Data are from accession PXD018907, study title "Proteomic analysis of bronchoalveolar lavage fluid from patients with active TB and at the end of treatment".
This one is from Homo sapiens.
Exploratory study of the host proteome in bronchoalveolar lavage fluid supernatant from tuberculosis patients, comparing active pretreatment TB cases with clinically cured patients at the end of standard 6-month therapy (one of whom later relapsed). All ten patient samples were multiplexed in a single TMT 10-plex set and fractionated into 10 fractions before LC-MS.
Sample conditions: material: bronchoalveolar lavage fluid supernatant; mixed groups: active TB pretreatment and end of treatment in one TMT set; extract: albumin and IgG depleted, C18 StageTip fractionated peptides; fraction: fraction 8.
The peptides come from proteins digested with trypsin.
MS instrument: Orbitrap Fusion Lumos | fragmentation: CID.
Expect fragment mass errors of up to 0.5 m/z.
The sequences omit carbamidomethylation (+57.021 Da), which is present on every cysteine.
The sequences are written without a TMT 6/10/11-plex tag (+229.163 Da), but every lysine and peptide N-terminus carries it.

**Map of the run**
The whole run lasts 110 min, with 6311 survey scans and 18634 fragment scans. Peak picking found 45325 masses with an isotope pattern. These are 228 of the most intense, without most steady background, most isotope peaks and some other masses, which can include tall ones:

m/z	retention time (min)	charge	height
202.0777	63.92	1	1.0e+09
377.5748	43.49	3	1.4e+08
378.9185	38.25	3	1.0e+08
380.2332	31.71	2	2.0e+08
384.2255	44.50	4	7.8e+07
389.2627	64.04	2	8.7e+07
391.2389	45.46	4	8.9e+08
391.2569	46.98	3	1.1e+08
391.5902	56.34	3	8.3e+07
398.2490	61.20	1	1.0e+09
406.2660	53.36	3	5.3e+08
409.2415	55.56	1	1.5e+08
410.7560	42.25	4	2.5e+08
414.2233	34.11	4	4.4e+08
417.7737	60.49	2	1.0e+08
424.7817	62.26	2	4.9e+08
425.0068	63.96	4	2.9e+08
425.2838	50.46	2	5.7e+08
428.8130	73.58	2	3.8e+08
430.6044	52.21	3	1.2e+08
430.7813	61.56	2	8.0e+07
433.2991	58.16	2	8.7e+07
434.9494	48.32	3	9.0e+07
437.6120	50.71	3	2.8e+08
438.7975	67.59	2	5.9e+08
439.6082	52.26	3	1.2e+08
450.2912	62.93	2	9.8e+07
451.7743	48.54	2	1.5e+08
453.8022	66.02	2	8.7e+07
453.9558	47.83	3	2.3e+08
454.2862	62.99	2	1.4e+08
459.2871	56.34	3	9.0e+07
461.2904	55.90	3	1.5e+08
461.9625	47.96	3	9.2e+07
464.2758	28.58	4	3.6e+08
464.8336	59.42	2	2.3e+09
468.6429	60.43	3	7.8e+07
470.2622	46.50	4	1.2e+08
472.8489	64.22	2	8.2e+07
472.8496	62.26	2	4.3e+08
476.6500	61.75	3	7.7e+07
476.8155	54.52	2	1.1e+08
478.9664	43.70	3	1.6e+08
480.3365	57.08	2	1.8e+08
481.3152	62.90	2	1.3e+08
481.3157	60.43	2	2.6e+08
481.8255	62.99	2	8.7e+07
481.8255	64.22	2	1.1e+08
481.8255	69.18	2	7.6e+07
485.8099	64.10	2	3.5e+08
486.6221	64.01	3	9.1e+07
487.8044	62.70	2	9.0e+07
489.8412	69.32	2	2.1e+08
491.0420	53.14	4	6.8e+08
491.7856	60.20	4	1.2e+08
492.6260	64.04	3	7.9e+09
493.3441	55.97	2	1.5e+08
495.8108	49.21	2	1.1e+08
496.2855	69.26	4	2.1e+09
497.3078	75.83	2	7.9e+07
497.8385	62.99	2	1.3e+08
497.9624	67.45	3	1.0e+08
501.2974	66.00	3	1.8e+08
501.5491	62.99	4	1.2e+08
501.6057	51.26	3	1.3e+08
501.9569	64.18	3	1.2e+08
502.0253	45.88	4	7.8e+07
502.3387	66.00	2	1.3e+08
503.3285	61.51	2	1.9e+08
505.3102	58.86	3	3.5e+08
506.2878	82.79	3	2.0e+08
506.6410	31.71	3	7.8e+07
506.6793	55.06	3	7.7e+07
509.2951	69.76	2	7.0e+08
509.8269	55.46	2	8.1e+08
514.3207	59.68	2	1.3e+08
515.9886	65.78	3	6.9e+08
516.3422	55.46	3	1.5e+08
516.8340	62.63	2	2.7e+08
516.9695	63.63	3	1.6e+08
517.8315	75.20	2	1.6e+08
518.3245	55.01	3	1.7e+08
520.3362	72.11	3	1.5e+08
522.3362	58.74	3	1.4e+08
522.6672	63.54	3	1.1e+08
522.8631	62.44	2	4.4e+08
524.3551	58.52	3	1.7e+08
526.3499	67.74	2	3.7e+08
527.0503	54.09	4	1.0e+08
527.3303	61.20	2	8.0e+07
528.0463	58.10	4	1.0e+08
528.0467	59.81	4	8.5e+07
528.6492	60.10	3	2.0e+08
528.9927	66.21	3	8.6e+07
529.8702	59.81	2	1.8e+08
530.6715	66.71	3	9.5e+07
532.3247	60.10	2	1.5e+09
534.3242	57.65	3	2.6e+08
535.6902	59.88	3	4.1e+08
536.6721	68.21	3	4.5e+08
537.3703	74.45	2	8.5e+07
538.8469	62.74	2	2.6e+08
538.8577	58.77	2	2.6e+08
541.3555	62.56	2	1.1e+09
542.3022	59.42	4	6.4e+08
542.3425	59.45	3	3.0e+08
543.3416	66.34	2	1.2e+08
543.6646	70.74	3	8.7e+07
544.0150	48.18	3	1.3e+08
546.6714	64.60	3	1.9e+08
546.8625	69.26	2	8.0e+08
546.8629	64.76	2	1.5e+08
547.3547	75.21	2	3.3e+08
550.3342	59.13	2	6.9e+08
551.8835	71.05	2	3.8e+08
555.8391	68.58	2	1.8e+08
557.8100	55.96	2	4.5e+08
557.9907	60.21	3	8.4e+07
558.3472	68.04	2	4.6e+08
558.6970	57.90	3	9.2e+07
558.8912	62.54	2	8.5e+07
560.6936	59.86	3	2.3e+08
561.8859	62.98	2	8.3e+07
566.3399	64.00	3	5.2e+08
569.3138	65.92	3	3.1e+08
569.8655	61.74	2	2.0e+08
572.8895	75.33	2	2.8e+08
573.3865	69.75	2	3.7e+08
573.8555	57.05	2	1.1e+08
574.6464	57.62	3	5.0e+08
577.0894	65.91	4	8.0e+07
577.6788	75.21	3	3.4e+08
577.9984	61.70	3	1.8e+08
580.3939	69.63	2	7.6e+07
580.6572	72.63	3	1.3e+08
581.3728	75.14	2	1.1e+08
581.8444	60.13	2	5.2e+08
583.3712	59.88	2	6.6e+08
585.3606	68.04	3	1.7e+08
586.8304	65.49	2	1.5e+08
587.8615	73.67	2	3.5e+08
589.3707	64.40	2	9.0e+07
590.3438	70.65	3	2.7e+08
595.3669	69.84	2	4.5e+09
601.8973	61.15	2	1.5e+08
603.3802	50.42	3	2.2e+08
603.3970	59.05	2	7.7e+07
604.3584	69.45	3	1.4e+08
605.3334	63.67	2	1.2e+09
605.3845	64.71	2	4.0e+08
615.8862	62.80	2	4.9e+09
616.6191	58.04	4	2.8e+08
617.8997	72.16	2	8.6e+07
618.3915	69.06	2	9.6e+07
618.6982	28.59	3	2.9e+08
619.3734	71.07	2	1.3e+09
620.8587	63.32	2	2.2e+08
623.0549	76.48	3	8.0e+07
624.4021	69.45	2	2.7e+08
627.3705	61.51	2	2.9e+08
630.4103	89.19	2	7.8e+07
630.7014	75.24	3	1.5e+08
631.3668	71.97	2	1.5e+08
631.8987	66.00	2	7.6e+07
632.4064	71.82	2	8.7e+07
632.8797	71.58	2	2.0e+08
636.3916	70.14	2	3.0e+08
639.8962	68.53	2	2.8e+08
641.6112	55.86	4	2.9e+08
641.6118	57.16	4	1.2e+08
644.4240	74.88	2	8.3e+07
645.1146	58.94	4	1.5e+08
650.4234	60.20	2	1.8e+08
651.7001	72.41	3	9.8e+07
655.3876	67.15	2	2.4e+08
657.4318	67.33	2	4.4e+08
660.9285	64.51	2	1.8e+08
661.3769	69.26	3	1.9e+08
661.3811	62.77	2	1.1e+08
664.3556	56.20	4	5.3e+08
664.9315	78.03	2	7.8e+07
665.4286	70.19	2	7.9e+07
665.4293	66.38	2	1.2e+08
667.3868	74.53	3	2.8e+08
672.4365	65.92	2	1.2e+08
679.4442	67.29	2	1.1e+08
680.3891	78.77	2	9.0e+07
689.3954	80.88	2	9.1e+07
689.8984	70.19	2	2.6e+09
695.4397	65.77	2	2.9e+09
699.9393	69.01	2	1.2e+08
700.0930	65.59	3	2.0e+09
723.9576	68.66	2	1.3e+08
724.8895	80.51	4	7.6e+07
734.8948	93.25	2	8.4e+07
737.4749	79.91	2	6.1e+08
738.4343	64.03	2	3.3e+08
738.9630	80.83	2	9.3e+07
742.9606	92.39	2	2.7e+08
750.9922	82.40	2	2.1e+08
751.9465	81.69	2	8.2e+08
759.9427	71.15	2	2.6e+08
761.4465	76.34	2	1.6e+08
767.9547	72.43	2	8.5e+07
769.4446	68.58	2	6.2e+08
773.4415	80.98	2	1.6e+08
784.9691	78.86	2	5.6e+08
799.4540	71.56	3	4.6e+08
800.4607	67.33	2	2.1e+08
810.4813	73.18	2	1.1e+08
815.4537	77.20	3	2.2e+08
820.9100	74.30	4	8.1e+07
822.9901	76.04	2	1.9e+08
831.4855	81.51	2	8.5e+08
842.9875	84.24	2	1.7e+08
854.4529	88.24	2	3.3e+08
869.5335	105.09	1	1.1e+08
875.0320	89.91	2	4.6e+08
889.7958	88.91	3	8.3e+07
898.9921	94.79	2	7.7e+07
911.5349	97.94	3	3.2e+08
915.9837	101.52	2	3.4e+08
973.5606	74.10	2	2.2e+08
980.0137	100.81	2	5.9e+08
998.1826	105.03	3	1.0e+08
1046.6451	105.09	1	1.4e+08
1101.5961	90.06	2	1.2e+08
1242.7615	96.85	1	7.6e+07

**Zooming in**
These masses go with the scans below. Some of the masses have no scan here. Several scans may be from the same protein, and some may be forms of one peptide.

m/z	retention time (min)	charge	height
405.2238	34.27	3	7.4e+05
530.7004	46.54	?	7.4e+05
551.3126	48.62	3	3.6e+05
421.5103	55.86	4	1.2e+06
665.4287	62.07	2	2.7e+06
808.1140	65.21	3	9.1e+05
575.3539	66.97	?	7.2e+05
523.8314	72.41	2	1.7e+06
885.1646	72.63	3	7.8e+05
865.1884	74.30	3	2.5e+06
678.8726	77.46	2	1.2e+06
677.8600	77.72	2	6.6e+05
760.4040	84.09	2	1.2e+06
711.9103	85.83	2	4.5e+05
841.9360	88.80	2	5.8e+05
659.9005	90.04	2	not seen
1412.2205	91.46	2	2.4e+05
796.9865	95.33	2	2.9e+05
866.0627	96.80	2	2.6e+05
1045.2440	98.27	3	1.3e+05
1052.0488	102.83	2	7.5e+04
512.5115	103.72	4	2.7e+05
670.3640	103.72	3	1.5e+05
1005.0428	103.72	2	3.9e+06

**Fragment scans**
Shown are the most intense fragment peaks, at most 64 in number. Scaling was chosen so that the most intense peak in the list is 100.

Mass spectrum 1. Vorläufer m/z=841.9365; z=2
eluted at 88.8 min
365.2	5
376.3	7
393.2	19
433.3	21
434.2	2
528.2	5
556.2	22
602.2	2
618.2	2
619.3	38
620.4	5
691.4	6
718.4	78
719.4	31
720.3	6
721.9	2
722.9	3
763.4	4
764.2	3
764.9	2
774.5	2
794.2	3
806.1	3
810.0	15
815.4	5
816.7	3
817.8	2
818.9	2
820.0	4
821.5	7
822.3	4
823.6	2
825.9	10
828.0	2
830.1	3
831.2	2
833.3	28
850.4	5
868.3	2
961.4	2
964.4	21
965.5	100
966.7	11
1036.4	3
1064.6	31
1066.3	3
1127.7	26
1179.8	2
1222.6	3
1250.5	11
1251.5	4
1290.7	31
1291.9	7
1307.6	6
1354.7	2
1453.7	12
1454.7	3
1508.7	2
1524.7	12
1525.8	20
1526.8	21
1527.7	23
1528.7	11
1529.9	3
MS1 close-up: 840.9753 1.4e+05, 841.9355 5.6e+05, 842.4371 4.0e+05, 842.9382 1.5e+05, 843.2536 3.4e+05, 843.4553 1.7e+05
Top candidate: YYYMDVWGK [99%]
Source protein: Immunoglobulin mu heavy chain (P0DOX6)
Peak annotations: 365.2: a1; 376.3: y1; 393.2: b1; 433.3: y2; 434.2: y2 M+1; 528.2: a2; 556.2: b2; 619.3: y3; 620.4: y3 M+1; 691.4: a3; 718.4: y4; 815.4: y5-18; 850.4: b4; 964.4: y6; 965.5: b5; 1064.6: b6; 1127.7: y7; 1222.6: a7; 1250.5: b7; 1251.5: b7 M+1; 1290.7: y8; 1291.9: y8 M+1; 1307.6: b8

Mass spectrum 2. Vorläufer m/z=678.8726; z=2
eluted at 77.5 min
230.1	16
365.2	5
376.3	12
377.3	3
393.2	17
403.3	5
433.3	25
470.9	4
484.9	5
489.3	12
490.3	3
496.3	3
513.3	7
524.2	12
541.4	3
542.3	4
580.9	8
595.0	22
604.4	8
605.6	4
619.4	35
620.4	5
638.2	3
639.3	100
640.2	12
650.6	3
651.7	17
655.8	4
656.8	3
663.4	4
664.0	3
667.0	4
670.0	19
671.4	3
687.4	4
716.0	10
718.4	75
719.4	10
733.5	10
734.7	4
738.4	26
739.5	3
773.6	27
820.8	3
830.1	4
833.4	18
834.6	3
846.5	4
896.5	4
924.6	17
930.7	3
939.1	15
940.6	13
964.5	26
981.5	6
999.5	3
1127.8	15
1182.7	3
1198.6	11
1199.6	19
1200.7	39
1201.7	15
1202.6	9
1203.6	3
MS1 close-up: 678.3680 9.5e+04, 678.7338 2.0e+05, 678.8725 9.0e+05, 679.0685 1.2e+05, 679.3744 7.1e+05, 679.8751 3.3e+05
Against scan 1, the neutral mass is about 326.13 Da lighter. Shared peaks include scan 1's b1, y1, y2, y3, y4 and y6. Shifted by that mass: scan 1's b4 to 524.2 (b2 here), b5 to 639.3 (b3 here), b6 to 738.4 (b4 here), b8 to 981.5 (b6 here).
Top candidate: YMDVWGK [99%]
Source protein: Immunoglobulin mu heavy chain (P0DOX6)
Peak annotations: 365.2: a1; 376.3: y1; 377.3: y1 M+1; 393.2: b1; 433.3: y2; 496.3: a2; 524.2: b2; 619.4: y3; 620.4: y3 M+1; 639.3: b3; 640.2: b3 M+1; 670.0: precursor-18^2; 718.4: y4; 719.4: y4 M+1; 738.4: b4; 739.5: b4 M+1; 833.4: y5; 896.5: a5; 964.5: y6; 981.5: b6

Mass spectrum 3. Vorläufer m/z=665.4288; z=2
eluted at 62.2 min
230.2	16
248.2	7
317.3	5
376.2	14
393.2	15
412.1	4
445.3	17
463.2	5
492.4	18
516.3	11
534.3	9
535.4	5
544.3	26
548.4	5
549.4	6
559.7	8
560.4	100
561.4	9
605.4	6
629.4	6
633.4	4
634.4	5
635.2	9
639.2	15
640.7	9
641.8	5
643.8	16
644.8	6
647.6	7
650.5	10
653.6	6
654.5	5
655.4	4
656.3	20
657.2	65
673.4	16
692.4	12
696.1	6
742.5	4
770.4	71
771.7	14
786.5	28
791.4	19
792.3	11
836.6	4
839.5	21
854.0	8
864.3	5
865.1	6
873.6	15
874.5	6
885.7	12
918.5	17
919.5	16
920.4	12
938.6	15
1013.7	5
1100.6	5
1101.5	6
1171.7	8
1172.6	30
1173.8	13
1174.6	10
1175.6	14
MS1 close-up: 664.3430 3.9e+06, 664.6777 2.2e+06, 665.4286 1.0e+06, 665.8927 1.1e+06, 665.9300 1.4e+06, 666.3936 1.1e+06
Top candidate: SQVLLPSK [99%]
Source protein: Immunoglobulin mu heavy chain (P0DOX6) (or a close relative)
Peak annotations: 376.2: y1; 445.3: b2 or y2-18; 463.2: y2; 516.3: a3; 544.3: b3; 560.4: y3; 561.4: y3 M+1; 629.4: a4; 673.4: y4; 742.5: a5; 770.4: b5; 786.5: y5; 839.5: a6; 885.7: y6; 1013.7: y7

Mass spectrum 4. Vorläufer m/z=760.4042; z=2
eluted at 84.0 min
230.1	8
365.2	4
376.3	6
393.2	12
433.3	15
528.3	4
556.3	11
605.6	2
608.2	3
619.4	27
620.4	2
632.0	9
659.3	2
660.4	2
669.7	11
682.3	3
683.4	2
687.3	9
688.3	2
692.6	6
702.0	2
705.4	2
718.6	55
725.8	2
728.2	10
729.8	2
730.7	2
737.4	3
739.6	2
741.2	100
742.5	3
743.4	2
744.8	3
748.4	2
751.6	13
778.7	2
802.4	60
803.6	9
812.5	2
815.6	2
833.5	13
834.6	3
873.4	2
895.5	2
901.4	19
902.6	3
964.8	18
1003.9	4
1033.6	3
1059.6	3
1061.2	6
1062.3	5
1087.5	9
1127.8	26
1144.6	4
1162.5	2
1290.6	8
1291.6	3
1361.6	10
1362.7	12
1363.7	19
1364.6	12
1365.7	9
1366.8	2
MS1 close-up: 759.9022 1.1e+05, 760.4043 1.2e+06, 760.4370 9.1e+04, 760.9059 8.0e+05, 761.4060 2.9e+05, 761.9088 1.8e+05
Relative to scan 2, the neutral mass is about 163.06 Da heavier. The peaks in common include that scan's b1, y1, y2, y3, y4 and y5. Shifted by that mass: that scan's b2 to 687.3 (b3 here), b3 to 802.4 (b4 here), b4 to 901.4 (b5 here), b6 to 1144.6 (b7 here).
Top candidate: YYMDVWGK [99%]
Source protein: Immunoglobulin mu heavy chain (P0DOX6)
Peak annotations: 365.2: a1; 376.3: y1; 393.2: b1; 433.3: y2; 528.3: a2; 556.3: b2; 619.4: y3; 620.4: y3 M+1; 659.3: a3; 687.3: b3; 688.3: b3 M+1; 718.6: y4; 751.6: precursor-18^2; 802.4: b4; 803.6: b4 M+1; 815.6: y5-18; 833.5: y5; 834.6: y5 M+1; 873.4: a5; 901.4: b5; 1059.6: a6; 1087.5: b6; 1144.6: b7

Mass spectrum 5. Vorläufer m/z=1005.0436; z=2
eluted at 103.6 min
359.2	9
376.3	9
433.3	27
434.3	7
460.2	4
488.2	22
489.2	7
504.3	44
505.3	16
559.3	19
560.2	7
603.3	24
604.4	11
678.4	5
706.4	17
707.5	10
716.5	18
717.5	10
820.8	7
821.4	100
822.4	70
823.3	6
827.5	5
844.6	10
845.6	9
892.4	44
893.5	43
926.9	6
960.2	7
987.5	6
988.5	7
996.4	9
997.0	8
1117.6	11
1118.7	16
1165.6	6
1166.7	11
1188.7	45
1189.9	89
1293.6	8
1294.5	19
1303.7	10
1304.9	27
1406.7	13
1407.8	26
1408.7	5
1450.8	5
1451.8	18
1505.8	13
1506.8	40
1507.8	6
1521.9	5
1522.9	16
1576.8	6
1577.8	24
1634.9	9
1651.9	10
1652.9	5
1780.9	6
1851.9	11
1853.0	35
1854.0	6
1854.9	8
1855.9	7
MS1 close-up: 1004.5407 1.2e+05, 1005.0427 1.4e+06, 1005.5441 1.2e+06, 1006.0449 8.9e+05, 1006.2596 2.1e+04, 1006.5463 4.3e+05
Top candidate: EEAFDAICQLVAGK [99%]
Source protein: Tubulin polymerization-promoting protein family member 3 (TPPP3, Q9BW30)
Peak annotations: 359.2: b1; 376.3: y1; 433.3: y2; 434.3: y2 M+1; 460.2: a2; 488.2: b2; 489.2: b2 M+1; 504.3: y3; 505.3: y3 M+1; 559.3: b3; 560.2: b3 M+1; 603.3: y4; 604.4: y4 M+1; 678.4: a4; 706.4: b4; 707.5: b4 M+1; 716.5: y5; 717.5: y5 M+1; 821.4: b5; 827.5: y6-17; 844.6: y6; 892.4: b6; 988.5: b7-17; 996.4: precursor-18^2; 1117.6: y8; 1165.6: b8; 1188.7: y9; 1293.6: b9; 1303.7: y10; 1406.7: b10; 1450.8: y11; 1505.8: b11; 1521.9: y12; 1576.8: b12

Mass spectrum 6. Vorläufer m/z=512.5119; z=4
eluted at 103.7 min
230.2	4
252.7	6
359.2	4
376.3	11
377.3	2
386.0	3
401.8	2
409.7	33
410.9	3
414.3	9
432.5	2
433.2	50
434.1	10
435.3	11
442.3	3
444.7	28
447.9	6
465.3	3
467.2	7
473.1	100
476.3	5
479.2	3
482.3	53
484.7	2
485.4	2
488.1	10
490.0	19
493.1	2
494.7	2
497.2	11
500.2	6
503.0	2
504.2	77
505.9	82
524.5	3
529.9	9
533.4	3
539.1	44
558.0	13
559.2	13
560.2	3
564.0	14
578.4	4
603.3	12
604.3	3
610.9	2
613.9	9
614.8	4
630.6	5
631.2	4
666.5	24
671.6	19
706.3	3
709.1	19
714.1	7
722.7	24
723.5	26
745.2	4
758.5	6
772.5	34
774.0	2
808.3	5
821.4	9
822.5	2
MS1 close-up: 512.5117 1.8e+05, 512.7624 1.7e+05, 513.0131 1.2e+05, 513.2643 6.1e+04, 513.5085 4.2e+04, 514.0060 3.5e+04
Top candidate: unassigned

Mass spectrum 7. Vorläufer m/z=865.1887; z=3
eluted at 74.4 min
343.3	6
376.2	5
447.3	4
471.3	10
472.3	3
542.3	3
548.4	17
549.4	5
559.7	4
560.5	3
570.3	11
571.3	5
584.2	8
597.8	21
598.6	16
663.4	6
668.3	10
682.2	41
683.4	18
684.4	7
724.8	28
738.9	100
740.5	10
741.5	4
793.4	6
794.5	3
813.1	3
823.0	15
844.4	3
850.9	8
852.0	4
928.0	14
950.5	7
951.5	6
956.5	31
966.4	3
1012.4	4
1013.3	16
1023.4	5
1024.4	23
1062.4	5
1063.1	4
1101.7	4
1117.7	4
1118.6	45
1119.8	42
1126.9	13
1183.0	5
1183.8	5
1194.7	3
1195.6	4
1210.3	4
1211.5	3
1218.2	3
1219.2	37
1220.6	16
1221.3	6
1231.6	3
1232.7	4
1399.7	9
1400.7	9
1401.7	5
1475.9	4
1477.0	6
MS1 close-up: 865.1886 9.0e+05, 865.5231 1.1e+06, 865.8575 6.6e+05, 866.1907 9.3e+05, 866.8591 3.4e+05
Top candidate: LQVLGPKPALPAGTEDTAK [99%]
Source protein: Gelsolin (GSN, P06396)
Peak annotations: 343.3: b1; 376.2: y1; 447.3: y2; 471.3: b2; 472.3: b2 M+1; 542.3: a3; 548.4: y3; 549.4: y3 M+1; 559.7: y9^2; 570.3: b3; 571.3: b3 M+1; 597.8: b7^2; 663.4: y4; 682.2: b9^2; 738.9: b10^2; 740.5: b5; 741.5: b5 M+1; 823.0: b12^2; 850.9: b13^2; 928.0: y14^2; 950.5: y7; 951.5: y7 M+1; 956.5: y15^2; 1118.6: y9; 1194.7: b7; 1231.6: y10; 1399.7: y12; 1400.7: y12 M+1; 1475.9: b10

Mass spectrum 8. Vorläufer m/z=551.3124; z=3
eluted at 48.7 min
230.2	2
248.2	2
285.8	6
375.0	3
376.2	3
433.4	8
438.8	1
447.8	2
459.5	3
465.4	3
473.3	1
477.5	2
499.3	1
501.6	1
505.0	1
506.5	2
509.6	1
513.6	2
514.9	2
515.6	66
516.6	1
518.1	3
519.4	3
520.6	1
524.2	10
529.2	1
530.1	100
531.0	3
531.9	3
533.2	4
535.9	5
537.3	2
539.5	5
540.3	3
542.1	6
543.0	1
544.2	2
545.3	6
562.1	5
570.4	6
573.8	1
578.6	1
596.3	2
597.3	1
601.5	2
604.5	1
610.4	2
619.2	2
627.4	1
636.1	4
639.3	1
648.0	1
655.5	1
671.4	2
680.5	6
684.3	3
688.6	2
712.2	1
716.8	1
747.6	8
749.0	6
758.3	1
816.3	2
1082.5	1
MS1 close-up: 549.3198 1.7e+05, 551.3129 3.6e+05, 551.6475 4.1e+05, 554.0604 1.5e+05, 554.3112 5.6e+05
Top candidate: LYLQM[Oxidation]STHGK [90%]
Source protein: Cartilage acidic protein 1 (CRTAC1, Q9NQ79)
Peak annotations: 285.8: y3^2; 376.2: y1; 433.4: y2; 447.8: b5^2; 506.5: b2; 542.1: b7^2; 570.4: y3; 610.4: b8^2; 747.6: b4

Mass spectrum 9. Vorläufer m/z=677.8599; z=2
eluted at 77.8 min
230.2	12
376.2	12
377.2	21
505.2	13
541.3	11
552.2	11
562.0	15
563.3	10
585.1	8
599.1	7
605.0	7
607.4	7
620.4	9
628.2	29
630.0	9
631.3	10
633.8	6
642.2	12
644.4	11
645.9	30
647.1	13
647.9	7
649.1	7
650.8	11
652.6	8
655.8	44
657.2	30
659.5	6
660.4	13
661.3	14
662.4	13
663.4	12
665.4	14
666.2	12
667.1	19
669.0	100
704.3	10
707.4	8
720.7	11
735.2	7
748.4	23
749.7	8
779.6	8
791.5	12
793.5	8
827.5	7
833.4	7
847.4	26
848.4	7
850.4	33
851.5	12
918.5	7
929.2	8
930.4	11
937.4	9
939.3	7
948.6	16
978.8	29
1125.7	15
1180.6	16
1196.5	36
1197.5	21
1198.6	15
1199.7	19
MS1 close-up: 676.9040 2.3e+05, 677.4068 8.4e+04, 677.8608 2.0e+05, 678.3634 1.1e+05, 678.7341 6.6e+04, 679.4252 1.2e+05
Top candidate: FQGWVTMTR [99%]
Source protein: Immunoglobulin heavy variable 1-2 (IGHV1-2, P23083)
Peak annotations: 377.2: b1; 505.2: b2; 607.4: y5; 669.0: precursor-18^2; 748.4: b4; 793.5: y6; 833.4: y7-17; 847.4: b5; 848.4: b5 M+1; 850.4: y7; 851.5: y7 M+1; 930.4: b6-18; 948.6: b6; 1180.6: b8

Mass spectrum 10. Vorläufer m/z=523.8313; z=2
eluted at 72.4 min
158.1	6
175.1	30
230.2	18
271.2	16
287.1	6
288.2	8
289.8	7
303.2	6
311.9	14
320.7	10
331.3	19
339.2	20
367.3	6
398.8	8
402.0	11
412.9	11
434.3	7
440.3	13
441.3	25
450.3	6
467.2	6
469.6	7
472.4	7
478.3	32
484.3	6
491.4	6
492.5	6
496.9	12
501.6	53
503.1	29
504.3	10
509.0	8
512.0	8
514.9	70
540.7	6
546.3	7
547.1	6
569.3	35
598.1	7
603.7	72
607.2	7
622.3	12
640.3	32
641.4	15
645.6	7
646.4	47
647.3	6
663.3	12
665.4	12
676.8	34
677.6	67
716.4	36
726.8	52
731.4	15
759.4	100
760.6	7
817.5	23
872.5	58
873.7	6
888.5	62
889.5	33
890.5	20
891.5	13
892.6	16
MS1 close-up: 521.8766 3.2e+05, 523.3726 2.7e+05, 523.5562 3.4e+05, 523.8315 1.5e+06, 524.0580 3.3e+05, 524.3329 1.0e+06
Top candidate: TFPAILR [99%]
Source protein: N-acetylglucosamine-6-sulfatase (GNS, P15586)
Peak annotations: 158.1: y1-17; 175.1: y1; 271.2: y2-17; 288.2: y2; 303.2: a1; 331.3: b1; 450.3: a2; 472.4: y4; 478.3: b2; 514.9: precursor-18^2; 569.3: y5; 646.4: b4; 647.3: b4 M+1; 716.4: y6; 759.4: b5; 760.6: b5 M+1; 872.5: b6; 873.7: b6 M+1

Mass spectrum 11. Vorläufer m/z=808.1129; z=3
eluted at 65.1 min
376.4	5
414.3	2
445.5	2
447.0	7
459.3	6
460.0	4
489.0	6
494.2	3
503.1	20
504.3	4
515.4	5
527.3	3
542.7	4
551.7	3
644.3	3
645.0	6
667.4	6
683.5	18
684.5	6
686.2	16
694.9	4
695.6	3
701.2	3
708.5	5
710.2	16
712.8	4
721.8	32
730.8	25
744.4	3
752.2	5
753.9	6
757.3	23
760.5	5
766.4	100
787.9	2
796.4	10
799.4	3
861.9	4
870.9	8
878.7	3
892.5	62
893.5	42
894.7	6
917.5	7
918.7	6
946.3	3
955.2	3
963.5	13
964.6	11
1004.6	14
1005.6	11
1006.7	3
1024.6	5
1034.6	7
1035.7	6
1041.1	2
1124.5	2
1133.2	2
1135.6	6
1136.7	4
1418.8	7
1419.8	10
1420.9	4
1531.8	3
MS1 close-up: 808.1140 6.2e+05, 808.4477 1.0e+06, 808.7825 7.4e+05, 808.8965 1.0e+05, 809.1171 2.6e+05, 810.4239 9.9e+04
Top candidate: IATPAPHSPWTAAPQYQK [99%]
Source protein: N-acetylglucosamine-6-sulfatase (GNS, P15586)
Peak annotations: 376.4: y1; 414.3: b2; 459.3: b7^2; 503.1: b8^2; 504.3: y2; 515.4: b3; 667.4: y3; 683.5: b5; 684.5: b5 M+1; 686.2: b11-18^2; 694.9: b11^2; 710.2: y10^2; 721.8: b12-18^2; 730.8: b12^2; 757.3: b13-18^2 or b13-17^2; 766.4: b13^2; 878.7: b15^2; 892.5: y5; 893.5: y5 M+1; 917.5: b7; 963.5: y6; 1004.6: b8; 1005.6: b8 M+1; 1034.6: y7; 1035.7: y7 M+1; 1135.6: y8; 1136.7: y8 M+1; 1418.8: y10

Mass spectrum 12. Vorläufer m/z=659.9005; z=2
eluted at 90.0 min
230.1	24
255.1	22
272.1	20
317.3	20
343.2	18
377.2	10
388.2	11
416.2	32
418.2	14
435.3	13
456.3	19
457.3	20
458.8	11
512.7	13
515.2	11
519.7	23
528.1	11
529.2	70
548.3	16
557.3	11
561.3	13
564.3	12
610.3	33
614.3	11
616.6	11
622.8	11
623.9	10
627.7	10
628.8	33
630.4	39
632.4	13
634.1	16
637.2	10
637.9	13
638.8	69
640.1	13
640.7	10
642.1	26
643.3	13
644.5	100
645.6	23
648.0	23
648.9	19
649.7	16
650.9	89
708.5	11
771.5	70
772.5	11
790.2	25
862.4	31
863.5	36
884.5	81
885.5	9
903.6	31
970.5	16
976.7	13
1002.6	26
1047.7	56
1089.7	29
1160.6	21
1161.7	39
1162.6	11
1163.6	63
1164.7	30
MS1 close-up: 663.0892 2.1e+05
Top candidate: SVLEILYPR [99%]
Source protein: Cartilage acidic protein 1 (CRTAC1, Q9NQ79)
Peak annotations: 255.1: y2-17; 272.1: y2; 317.3: b1; 388.2: a2; 416.2: b2; 418.2: y3-17; 435.3: y3; 529.2: b3; 548.3: y4; 650.9: precursor-18^2; 771.5: b5; 772.5: b5 M+1; 884.5: b6; 903.6: y7; 1002.6: y8; 1047.7: b7

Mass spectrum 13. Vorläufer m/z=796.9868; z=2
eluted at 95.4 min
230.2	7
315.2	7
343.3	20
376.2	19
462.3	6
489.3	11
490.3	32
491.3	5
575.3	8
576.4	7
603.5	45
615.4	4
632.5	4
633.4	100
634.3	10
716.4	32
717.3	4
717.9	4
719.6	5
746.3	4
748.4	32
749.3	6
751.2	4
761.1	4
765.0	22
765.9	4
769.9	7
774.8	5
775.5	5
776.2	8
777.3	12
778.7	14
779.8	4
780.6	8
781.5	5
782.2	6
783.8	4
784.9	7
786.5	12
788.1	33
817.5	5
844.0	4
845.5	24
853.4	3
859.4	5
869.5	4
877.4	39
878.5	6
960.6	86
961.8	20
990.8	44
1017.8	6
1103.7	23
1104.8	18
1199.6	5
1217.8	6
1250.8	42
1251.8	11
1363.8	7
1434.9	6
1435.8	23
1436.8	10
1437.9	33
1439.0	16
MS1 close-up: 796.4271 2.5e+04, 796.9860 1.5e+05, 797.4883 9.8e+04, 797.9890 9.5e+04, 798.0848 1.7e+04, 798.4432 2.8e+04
Top candidate: IFLLEDGSLK [99%]
Source protein: Contactin-6 (CNTN6, Q9UQ52)
Peak annotations: 315.2: a1; 343.3: b1; 376.2: y1; 462.3: a2; 489.3: y2; 490.3: b2; 491.3: b2 M+1; 575.3: a3; 576.4: y3; 603.5: b3; 615.4: y4-18; 633.4: y4; 634.3: y4 M+1; 716.4: b4; 717.3: b4 M+1; 748.4: y5; 749.3: y5 M+1; 788.1: precursor-18^2; 817.5: a5; 845.5: b5; 859.4: y6-18; 877.4: y6; 878.5: y6 M+1; 960.6: b6; 961.8: b6 M+1; 990.8: y7; 1103.7: y8; 1104.8: y8 M+1; 1217.8: b9; 1250.8: y9; 1251.8: y9 M+1

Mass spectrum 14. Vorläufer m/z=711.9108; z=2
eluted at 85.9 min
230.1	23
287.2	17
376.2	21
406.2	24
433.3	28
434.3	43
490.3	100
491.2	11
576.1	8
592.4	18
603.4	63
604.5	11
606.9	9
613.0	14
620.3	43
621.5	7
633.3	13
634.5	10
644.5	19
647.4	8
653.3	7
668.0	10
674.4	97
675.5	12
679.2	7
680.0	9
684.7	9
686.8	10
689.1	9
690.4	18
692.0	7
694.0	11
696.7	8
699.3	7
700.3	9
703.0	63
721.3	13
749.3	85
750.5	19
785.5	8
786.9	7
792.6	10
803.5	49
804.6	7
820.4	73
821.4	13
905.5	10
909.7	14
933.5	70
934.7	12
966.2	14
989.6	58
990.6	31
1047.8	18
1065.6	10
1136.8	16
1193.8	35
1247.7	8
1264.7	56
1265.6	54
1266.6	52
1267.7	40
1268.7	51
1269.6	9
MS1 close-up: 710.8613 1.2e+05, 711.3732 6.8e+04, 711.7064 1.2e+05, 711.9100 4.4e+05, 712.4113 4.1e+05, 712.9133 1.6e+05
Top candidate: GFWEALGGK [99%]
Source protein: Gelsolin (GSN, P06396)
Peak annotations: 287.2: b1; 376.2: y1; 406.2: a2; 433.3: y2; 434.3: b2; 490.3: y3; 491.2: y3 M+1; 592.4: a3; 603.4: y4; 604.5: y4 M+1; 620.3: b3; 621.5: b3 M+1; 674.4: y5; 675.5: y5 M+1; 703.0: precursor-18^2; 721.3: a4; 749.3: b4; 750.5: b4 M+1; 785.5: y6-18; 803.5: y6; 804.6: y6 M+1; 820.4: b5; 821.4: b5 M+1; 905.5: a6; 933.5: b6; 989.6: y7; 1136.8: y8

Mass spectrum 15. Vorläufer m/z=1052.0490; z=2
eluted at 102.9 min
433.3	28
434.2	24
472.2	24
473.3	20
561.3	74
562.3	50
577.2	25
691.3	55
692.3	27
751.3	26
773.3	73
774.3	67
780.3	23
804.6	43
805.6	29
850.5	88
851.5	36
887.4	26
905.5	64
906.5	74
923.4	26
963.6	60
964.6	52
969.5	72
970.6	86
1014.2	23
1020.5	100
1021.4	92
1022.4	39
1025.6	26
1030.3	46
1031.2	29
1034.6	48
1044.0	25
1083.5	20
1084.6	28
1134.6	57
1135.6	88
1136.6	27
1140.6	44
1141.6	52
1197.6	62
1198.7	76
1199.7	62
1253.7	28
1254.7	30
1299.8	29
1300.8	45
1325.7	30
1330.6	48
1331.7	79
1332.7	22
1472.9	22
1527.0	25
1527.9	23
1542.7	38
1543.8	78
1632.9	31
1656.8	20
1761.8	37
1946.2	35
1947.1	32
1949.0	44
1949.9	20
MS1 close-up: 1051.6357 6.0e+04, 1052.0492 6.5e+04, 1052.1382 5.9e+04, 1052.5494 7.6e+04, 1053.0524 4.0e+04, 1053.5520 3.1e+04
Top candidate: LECFALGNPVPDISWR [90%]
Source protein: Contactin-6 (CNTN6, Q9UQ52)
Peak annotations: 472.2: b2; 561.3: y4; 751.3: a4; 773.3: y6; 850.5: b5; 851.5: b5 M+1; 963.6: b6; 969.5: y8; 1020.5: b7; 1044.0: precursor-17^2; 1083.5: y9; 1134.6: b8; 1140.6: y10; 1253.7: y11; 1330.6: b10; 1542.7: b12

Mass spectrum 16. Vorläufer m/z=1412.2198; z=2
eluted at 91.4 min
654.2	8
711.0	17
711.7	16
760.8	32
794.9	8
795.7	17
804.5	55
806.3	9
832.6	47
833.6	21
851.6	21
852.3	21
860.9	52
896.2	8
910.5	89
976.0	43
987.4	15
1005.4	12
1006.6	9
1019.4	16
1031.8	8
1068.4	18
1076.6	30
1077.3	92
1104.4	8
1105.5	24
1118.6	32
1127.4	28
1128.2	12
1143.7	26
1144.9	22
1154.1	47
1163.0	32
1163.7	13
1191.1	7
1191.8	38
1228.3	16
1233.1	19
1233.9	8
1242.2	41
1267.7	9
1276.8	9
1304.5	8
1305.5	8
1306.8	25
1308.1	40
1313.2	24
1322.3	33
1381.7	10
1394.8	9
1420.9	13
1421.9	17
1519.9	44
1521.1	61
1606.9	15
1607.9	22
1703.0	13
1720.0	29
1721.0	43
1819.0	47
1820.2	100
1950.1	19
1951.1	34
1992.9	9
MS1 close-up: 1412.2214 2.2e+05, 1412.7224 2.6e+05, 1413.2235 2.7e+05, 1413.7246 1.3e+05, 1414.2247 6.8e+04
Top candidate: STGKPTLYNVSLVMSDTAGTCY [99%]
Source protein: Immunoglobulin mu heavy chain (P0DOX6)
Peak annotations: 654.2: y6-18; 832.6: b4; 833.6: b4 M+1; 987.4: y9-18; 1005.4: y9; 1006.6: y9 M+1; 1076.6: b16^2; 1104.4: y10; 1143.7: b7; 1144.9: b7 M+1; 1191.1: b19^2; 1304.5: y12; 1305.5: y12 M+1; 1306.8: b8; 1420.9: b9; 1519.9: b10; 1606.9: b11; 1703.0: b12-17; 1720.0: b12; 1819.0: b13; 1950.1: b14

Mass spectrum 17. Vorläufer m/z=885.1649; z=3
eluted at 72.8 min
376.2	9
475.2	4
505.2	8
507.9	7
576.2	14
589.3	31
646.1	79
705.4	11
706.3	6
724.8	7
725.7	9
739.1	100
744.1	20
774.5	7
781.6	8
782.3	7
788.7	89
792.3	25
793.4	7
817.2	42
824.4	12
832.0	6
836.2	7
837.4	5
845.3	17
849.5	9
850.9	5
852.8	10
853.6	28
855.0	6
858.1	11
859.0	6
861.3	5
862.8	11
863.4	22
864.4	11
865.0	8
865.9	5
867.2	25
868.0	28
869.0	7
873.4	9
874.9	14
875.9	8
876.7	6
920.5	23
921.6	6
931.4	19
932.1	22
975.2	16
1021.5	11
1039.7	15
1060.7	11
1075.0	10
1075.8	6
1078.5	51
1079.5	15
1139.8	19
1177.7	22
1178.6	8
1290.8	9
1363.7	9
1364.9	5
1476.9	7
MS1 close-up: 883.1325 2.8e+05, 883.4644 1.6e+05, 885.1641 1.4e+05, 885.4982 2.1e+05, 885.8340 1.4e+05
Top candidate: KTPSAAYLWVGTGASEAEK [99%]
Source protein: Gelsolin (GSN, P06396)
Peak annotations: 376.2: y1; 505.2: y2; 507.9: b6^2; 576.2: y3; 589.3: y10^2 or b7^2; 646.1: b8^2; 705.4: y4; 706.3: y4 M+1; 739.1: y12^2 or b9^2; 774.5: y5-18; 788.7: b10^2; 792.3: y5; 793.4: y5 M+1; 817.2: b11^2; 863.4: y6; 864.4: y6 M+1; 868.0: b12^2; 920.5: y7; 921.6: y7 M+1; 931.4: b14^2; 975.2: b15^2; 1021.5: y8; 1039.7: b16^2; 1075.0: b17^2; 1078.5: y9; 1079.5: y9 M+1; 1139.8: b18^2; 1177.7: b7 or y10; 1290.8: b8; 1363.7: y11; 1364.9: y11 M+1

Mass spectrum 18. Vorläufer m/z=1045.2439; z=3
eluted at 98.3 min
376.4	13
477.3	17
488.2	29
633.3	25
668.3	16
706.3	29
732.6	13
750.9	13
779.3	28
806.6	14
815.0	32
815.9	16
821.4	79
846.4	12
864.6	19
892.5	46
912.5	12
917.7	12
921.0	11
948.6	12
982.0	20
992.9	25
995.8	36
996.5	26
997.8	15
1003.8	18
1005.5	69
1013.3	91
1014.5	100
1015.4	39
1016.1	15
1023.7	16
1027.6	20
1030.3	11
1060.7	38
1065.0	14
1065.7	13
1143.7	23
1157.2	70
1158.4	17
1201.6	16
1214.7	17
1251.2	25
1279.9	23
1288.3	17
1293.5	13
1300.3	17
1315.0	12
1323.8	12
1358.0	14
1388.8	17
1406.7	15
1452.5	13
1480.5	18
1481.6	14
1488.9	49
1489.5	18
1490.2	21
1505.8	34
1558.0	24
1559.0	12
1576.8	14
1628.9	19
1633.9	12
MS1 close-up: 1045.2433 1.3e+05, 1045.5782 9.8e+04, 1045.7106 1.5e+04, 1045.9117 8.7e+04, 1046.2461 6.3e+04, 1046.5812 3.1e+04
Against scan 5, this peptide measures about 1124.64 Da heavier. Recurring here: scan 5's b4, b5, b6, b9, b10, b11, b12 and y1. Shifted by that mass: that scan's y2 to 1558.0 (y11 here), y3 to 1628.9 (y12 here).
Top candidate: EEAFDAICQLVAGKEPANVGVTK [99%]
Source protein: Tubulin polymerization-promoting protein family member 3 (TPPP3, Q9BW30)
Peak annotations: 376.4: y1; 477.3: y2; 488.2: b2; 633.3: y4; 706.3: b4; 732.6: y5; 750.9: y10^2; 779.3: y11^2; 815.0: y12^2; 821.4: b5; 846.4: y6; 864.6: y13^2; 892.5: b6; 917.7: y7; 921.0: y14^2; 995.8: b14^2; 1005.5: b7; 1014.5: y8; 1015.4: y8 M+1; 1060.7: b15^2; 1065.0: y16^2; 1143.7: y9; 1157.2: y18^2; 1201.6: b18^2; 1214.7: y19^2; 1251.2: b19^2; 1288.3: y20^2; 1293.5: b9; 1323.8: y21^2; 1406.7: b10; 1505.8: b11; 1558.0: y11; 1559.0: y11 M+1; 1576.8: b12; 1628.9: y12; 1633.9: b13

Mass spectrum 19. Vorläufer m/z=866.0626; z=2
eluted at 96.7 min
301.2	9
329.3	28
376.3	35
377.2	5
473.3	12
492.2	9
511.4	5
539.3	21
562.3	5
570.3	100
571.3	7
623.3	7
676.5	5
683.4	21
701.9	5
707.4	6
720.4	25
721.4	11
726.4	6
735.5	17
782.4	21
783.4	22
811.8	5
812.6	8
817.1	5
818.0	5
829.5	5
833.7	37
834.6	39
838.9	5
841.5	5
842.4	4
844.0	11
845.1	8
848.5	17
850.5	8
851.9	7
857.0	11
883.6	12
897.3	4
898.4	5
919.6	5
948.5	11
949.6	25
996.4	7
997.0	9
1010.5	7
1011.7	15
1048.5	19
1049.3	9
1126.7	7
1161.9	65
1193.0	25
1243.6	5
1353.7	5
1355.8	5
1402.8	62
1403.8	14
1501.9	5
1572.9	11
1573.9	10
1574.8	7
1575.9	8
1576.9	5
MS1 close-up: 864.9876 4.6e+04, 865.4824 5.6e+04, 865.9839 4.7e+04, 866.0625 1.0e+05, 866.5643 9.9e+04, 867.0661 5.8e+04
Top candidate: VPLPVIAELPPK [99%]
Source protein: Immunoglobulin mu heavy chain (P0DOX6) (or a close relative)
Peak annotations: 301.2: a1; 329.3: b1; 376.3: y1; 377.2: y1 M+1; 473.3: y2; 511.4: a3; 539.3: b3; 570.3: y3; 571.3: y3 M+1; 683.4: y4; 701.9: y11^2; 707.4: a5; 735.5: b5; 812.6: y5; 848.5: b6; 857.0: precursor-18^2; 883.6: y6; 919.6: b7; 1048.5: b8; 1355.8: b11; 1402.8: y11; 1403.8: y11 M+1

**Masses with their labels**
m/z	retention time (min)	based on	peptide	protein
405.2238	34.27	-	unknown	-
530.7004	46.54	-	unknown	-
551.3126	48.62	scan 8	LYLQM[Oxidation]STHGK	CRTAC1
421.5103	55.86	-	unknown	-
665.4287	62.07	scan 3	SQVLLPSK	Immunoglobulin mu heavy chain (P0DOX6) (or a close relative)
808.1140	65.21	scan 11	IATPAPHSPWTAAPQYQK	GNS
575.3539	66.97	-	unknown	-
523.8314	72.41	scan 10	TFPAILR	GNS
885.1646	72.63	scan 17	KTPSAAYLWVGTGASEAEK	GSN
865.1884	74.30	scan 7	LQVLGPKPALPAGTEDTAK	GSN
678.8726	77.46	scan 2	YMDVWGK	Immunoglobulin mu heavy chain (P0DOX6)
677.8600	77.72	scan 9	FQGWVTMTR	IGHV1-2
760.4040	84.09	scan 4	YYMDVWGK	Immunoglobulin mu heavy chain (P0DOX6)
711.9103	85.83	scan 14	GFWEALGGK	GSN
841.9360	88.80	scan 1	YYYMDVWGK	Immunoglobulin mu heavy chain (P0DOX6)
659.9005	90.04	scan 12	SVLEILYPR	CRTAC1
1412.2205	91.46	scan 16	STGKPTLYNVSLVMSDTAGTCY	Immunoglobulin mu heavy chain (P0DOX6)
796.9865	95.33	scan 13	IFLLEDGSLK	CNTN6
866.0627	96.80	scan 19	VPLPVIAELPPK	Immunoglobulin mu heavy chain (P0DOX6) (or a close relative)
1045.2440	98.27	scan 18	EEAFDAICQLVAGKEPANVGVTK	TPPP3
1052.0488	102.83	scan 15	LECFALGNPVPDISWR	CNTN6
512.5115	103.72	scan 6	unknown	-
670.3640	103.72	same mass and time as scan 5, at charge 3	EEAFDAICQLVAGK	TPPP3
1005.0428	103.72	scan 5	EEAFDAICQLVAGK	TPPP3

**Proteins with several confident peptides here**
- Scans 1, 2, 3, 4, 16 and 19: 6 peptides of Immunoglobulin mu heavy chain (P0DOX6). These scans cover residues 110-118, 194-201, 226-237 and 555-576 of its 576 residues. 2 of the peptides could also come from a close relative.
- Scans 5 and 18: 2 peptides of Tubulin polymerization-promoting protein family member 3 (TPPP3, Q9BW30). These scans cover residues 93-115 of its 176 residues.
- Scans 7, 14 and 17: 3 peptides of Gelsolin (GSN, P06396). These scans cover residues 271-289, 597-615 and 640-648 of its 782 residues.
- Scans 8 and 12: 2 peptides of Cartilage acidic protein 1 (CRTAC1, Q9NQ79). These scans cover residues 319-328 and 524-532 of its 661 residues.
- Scans 10 and 11: 2 peptides of N-acetylglucosamine-6-sulfatase (GNS, P15586). These scans cover residues 131-137 and 229-246 of its 552 residues.
- Scans 13 and 15: 2 peptides of Contactin-6 (CNTN6, Q9UQ52). These scans cover residues 247-262 and 456-465 of its 1028 residues.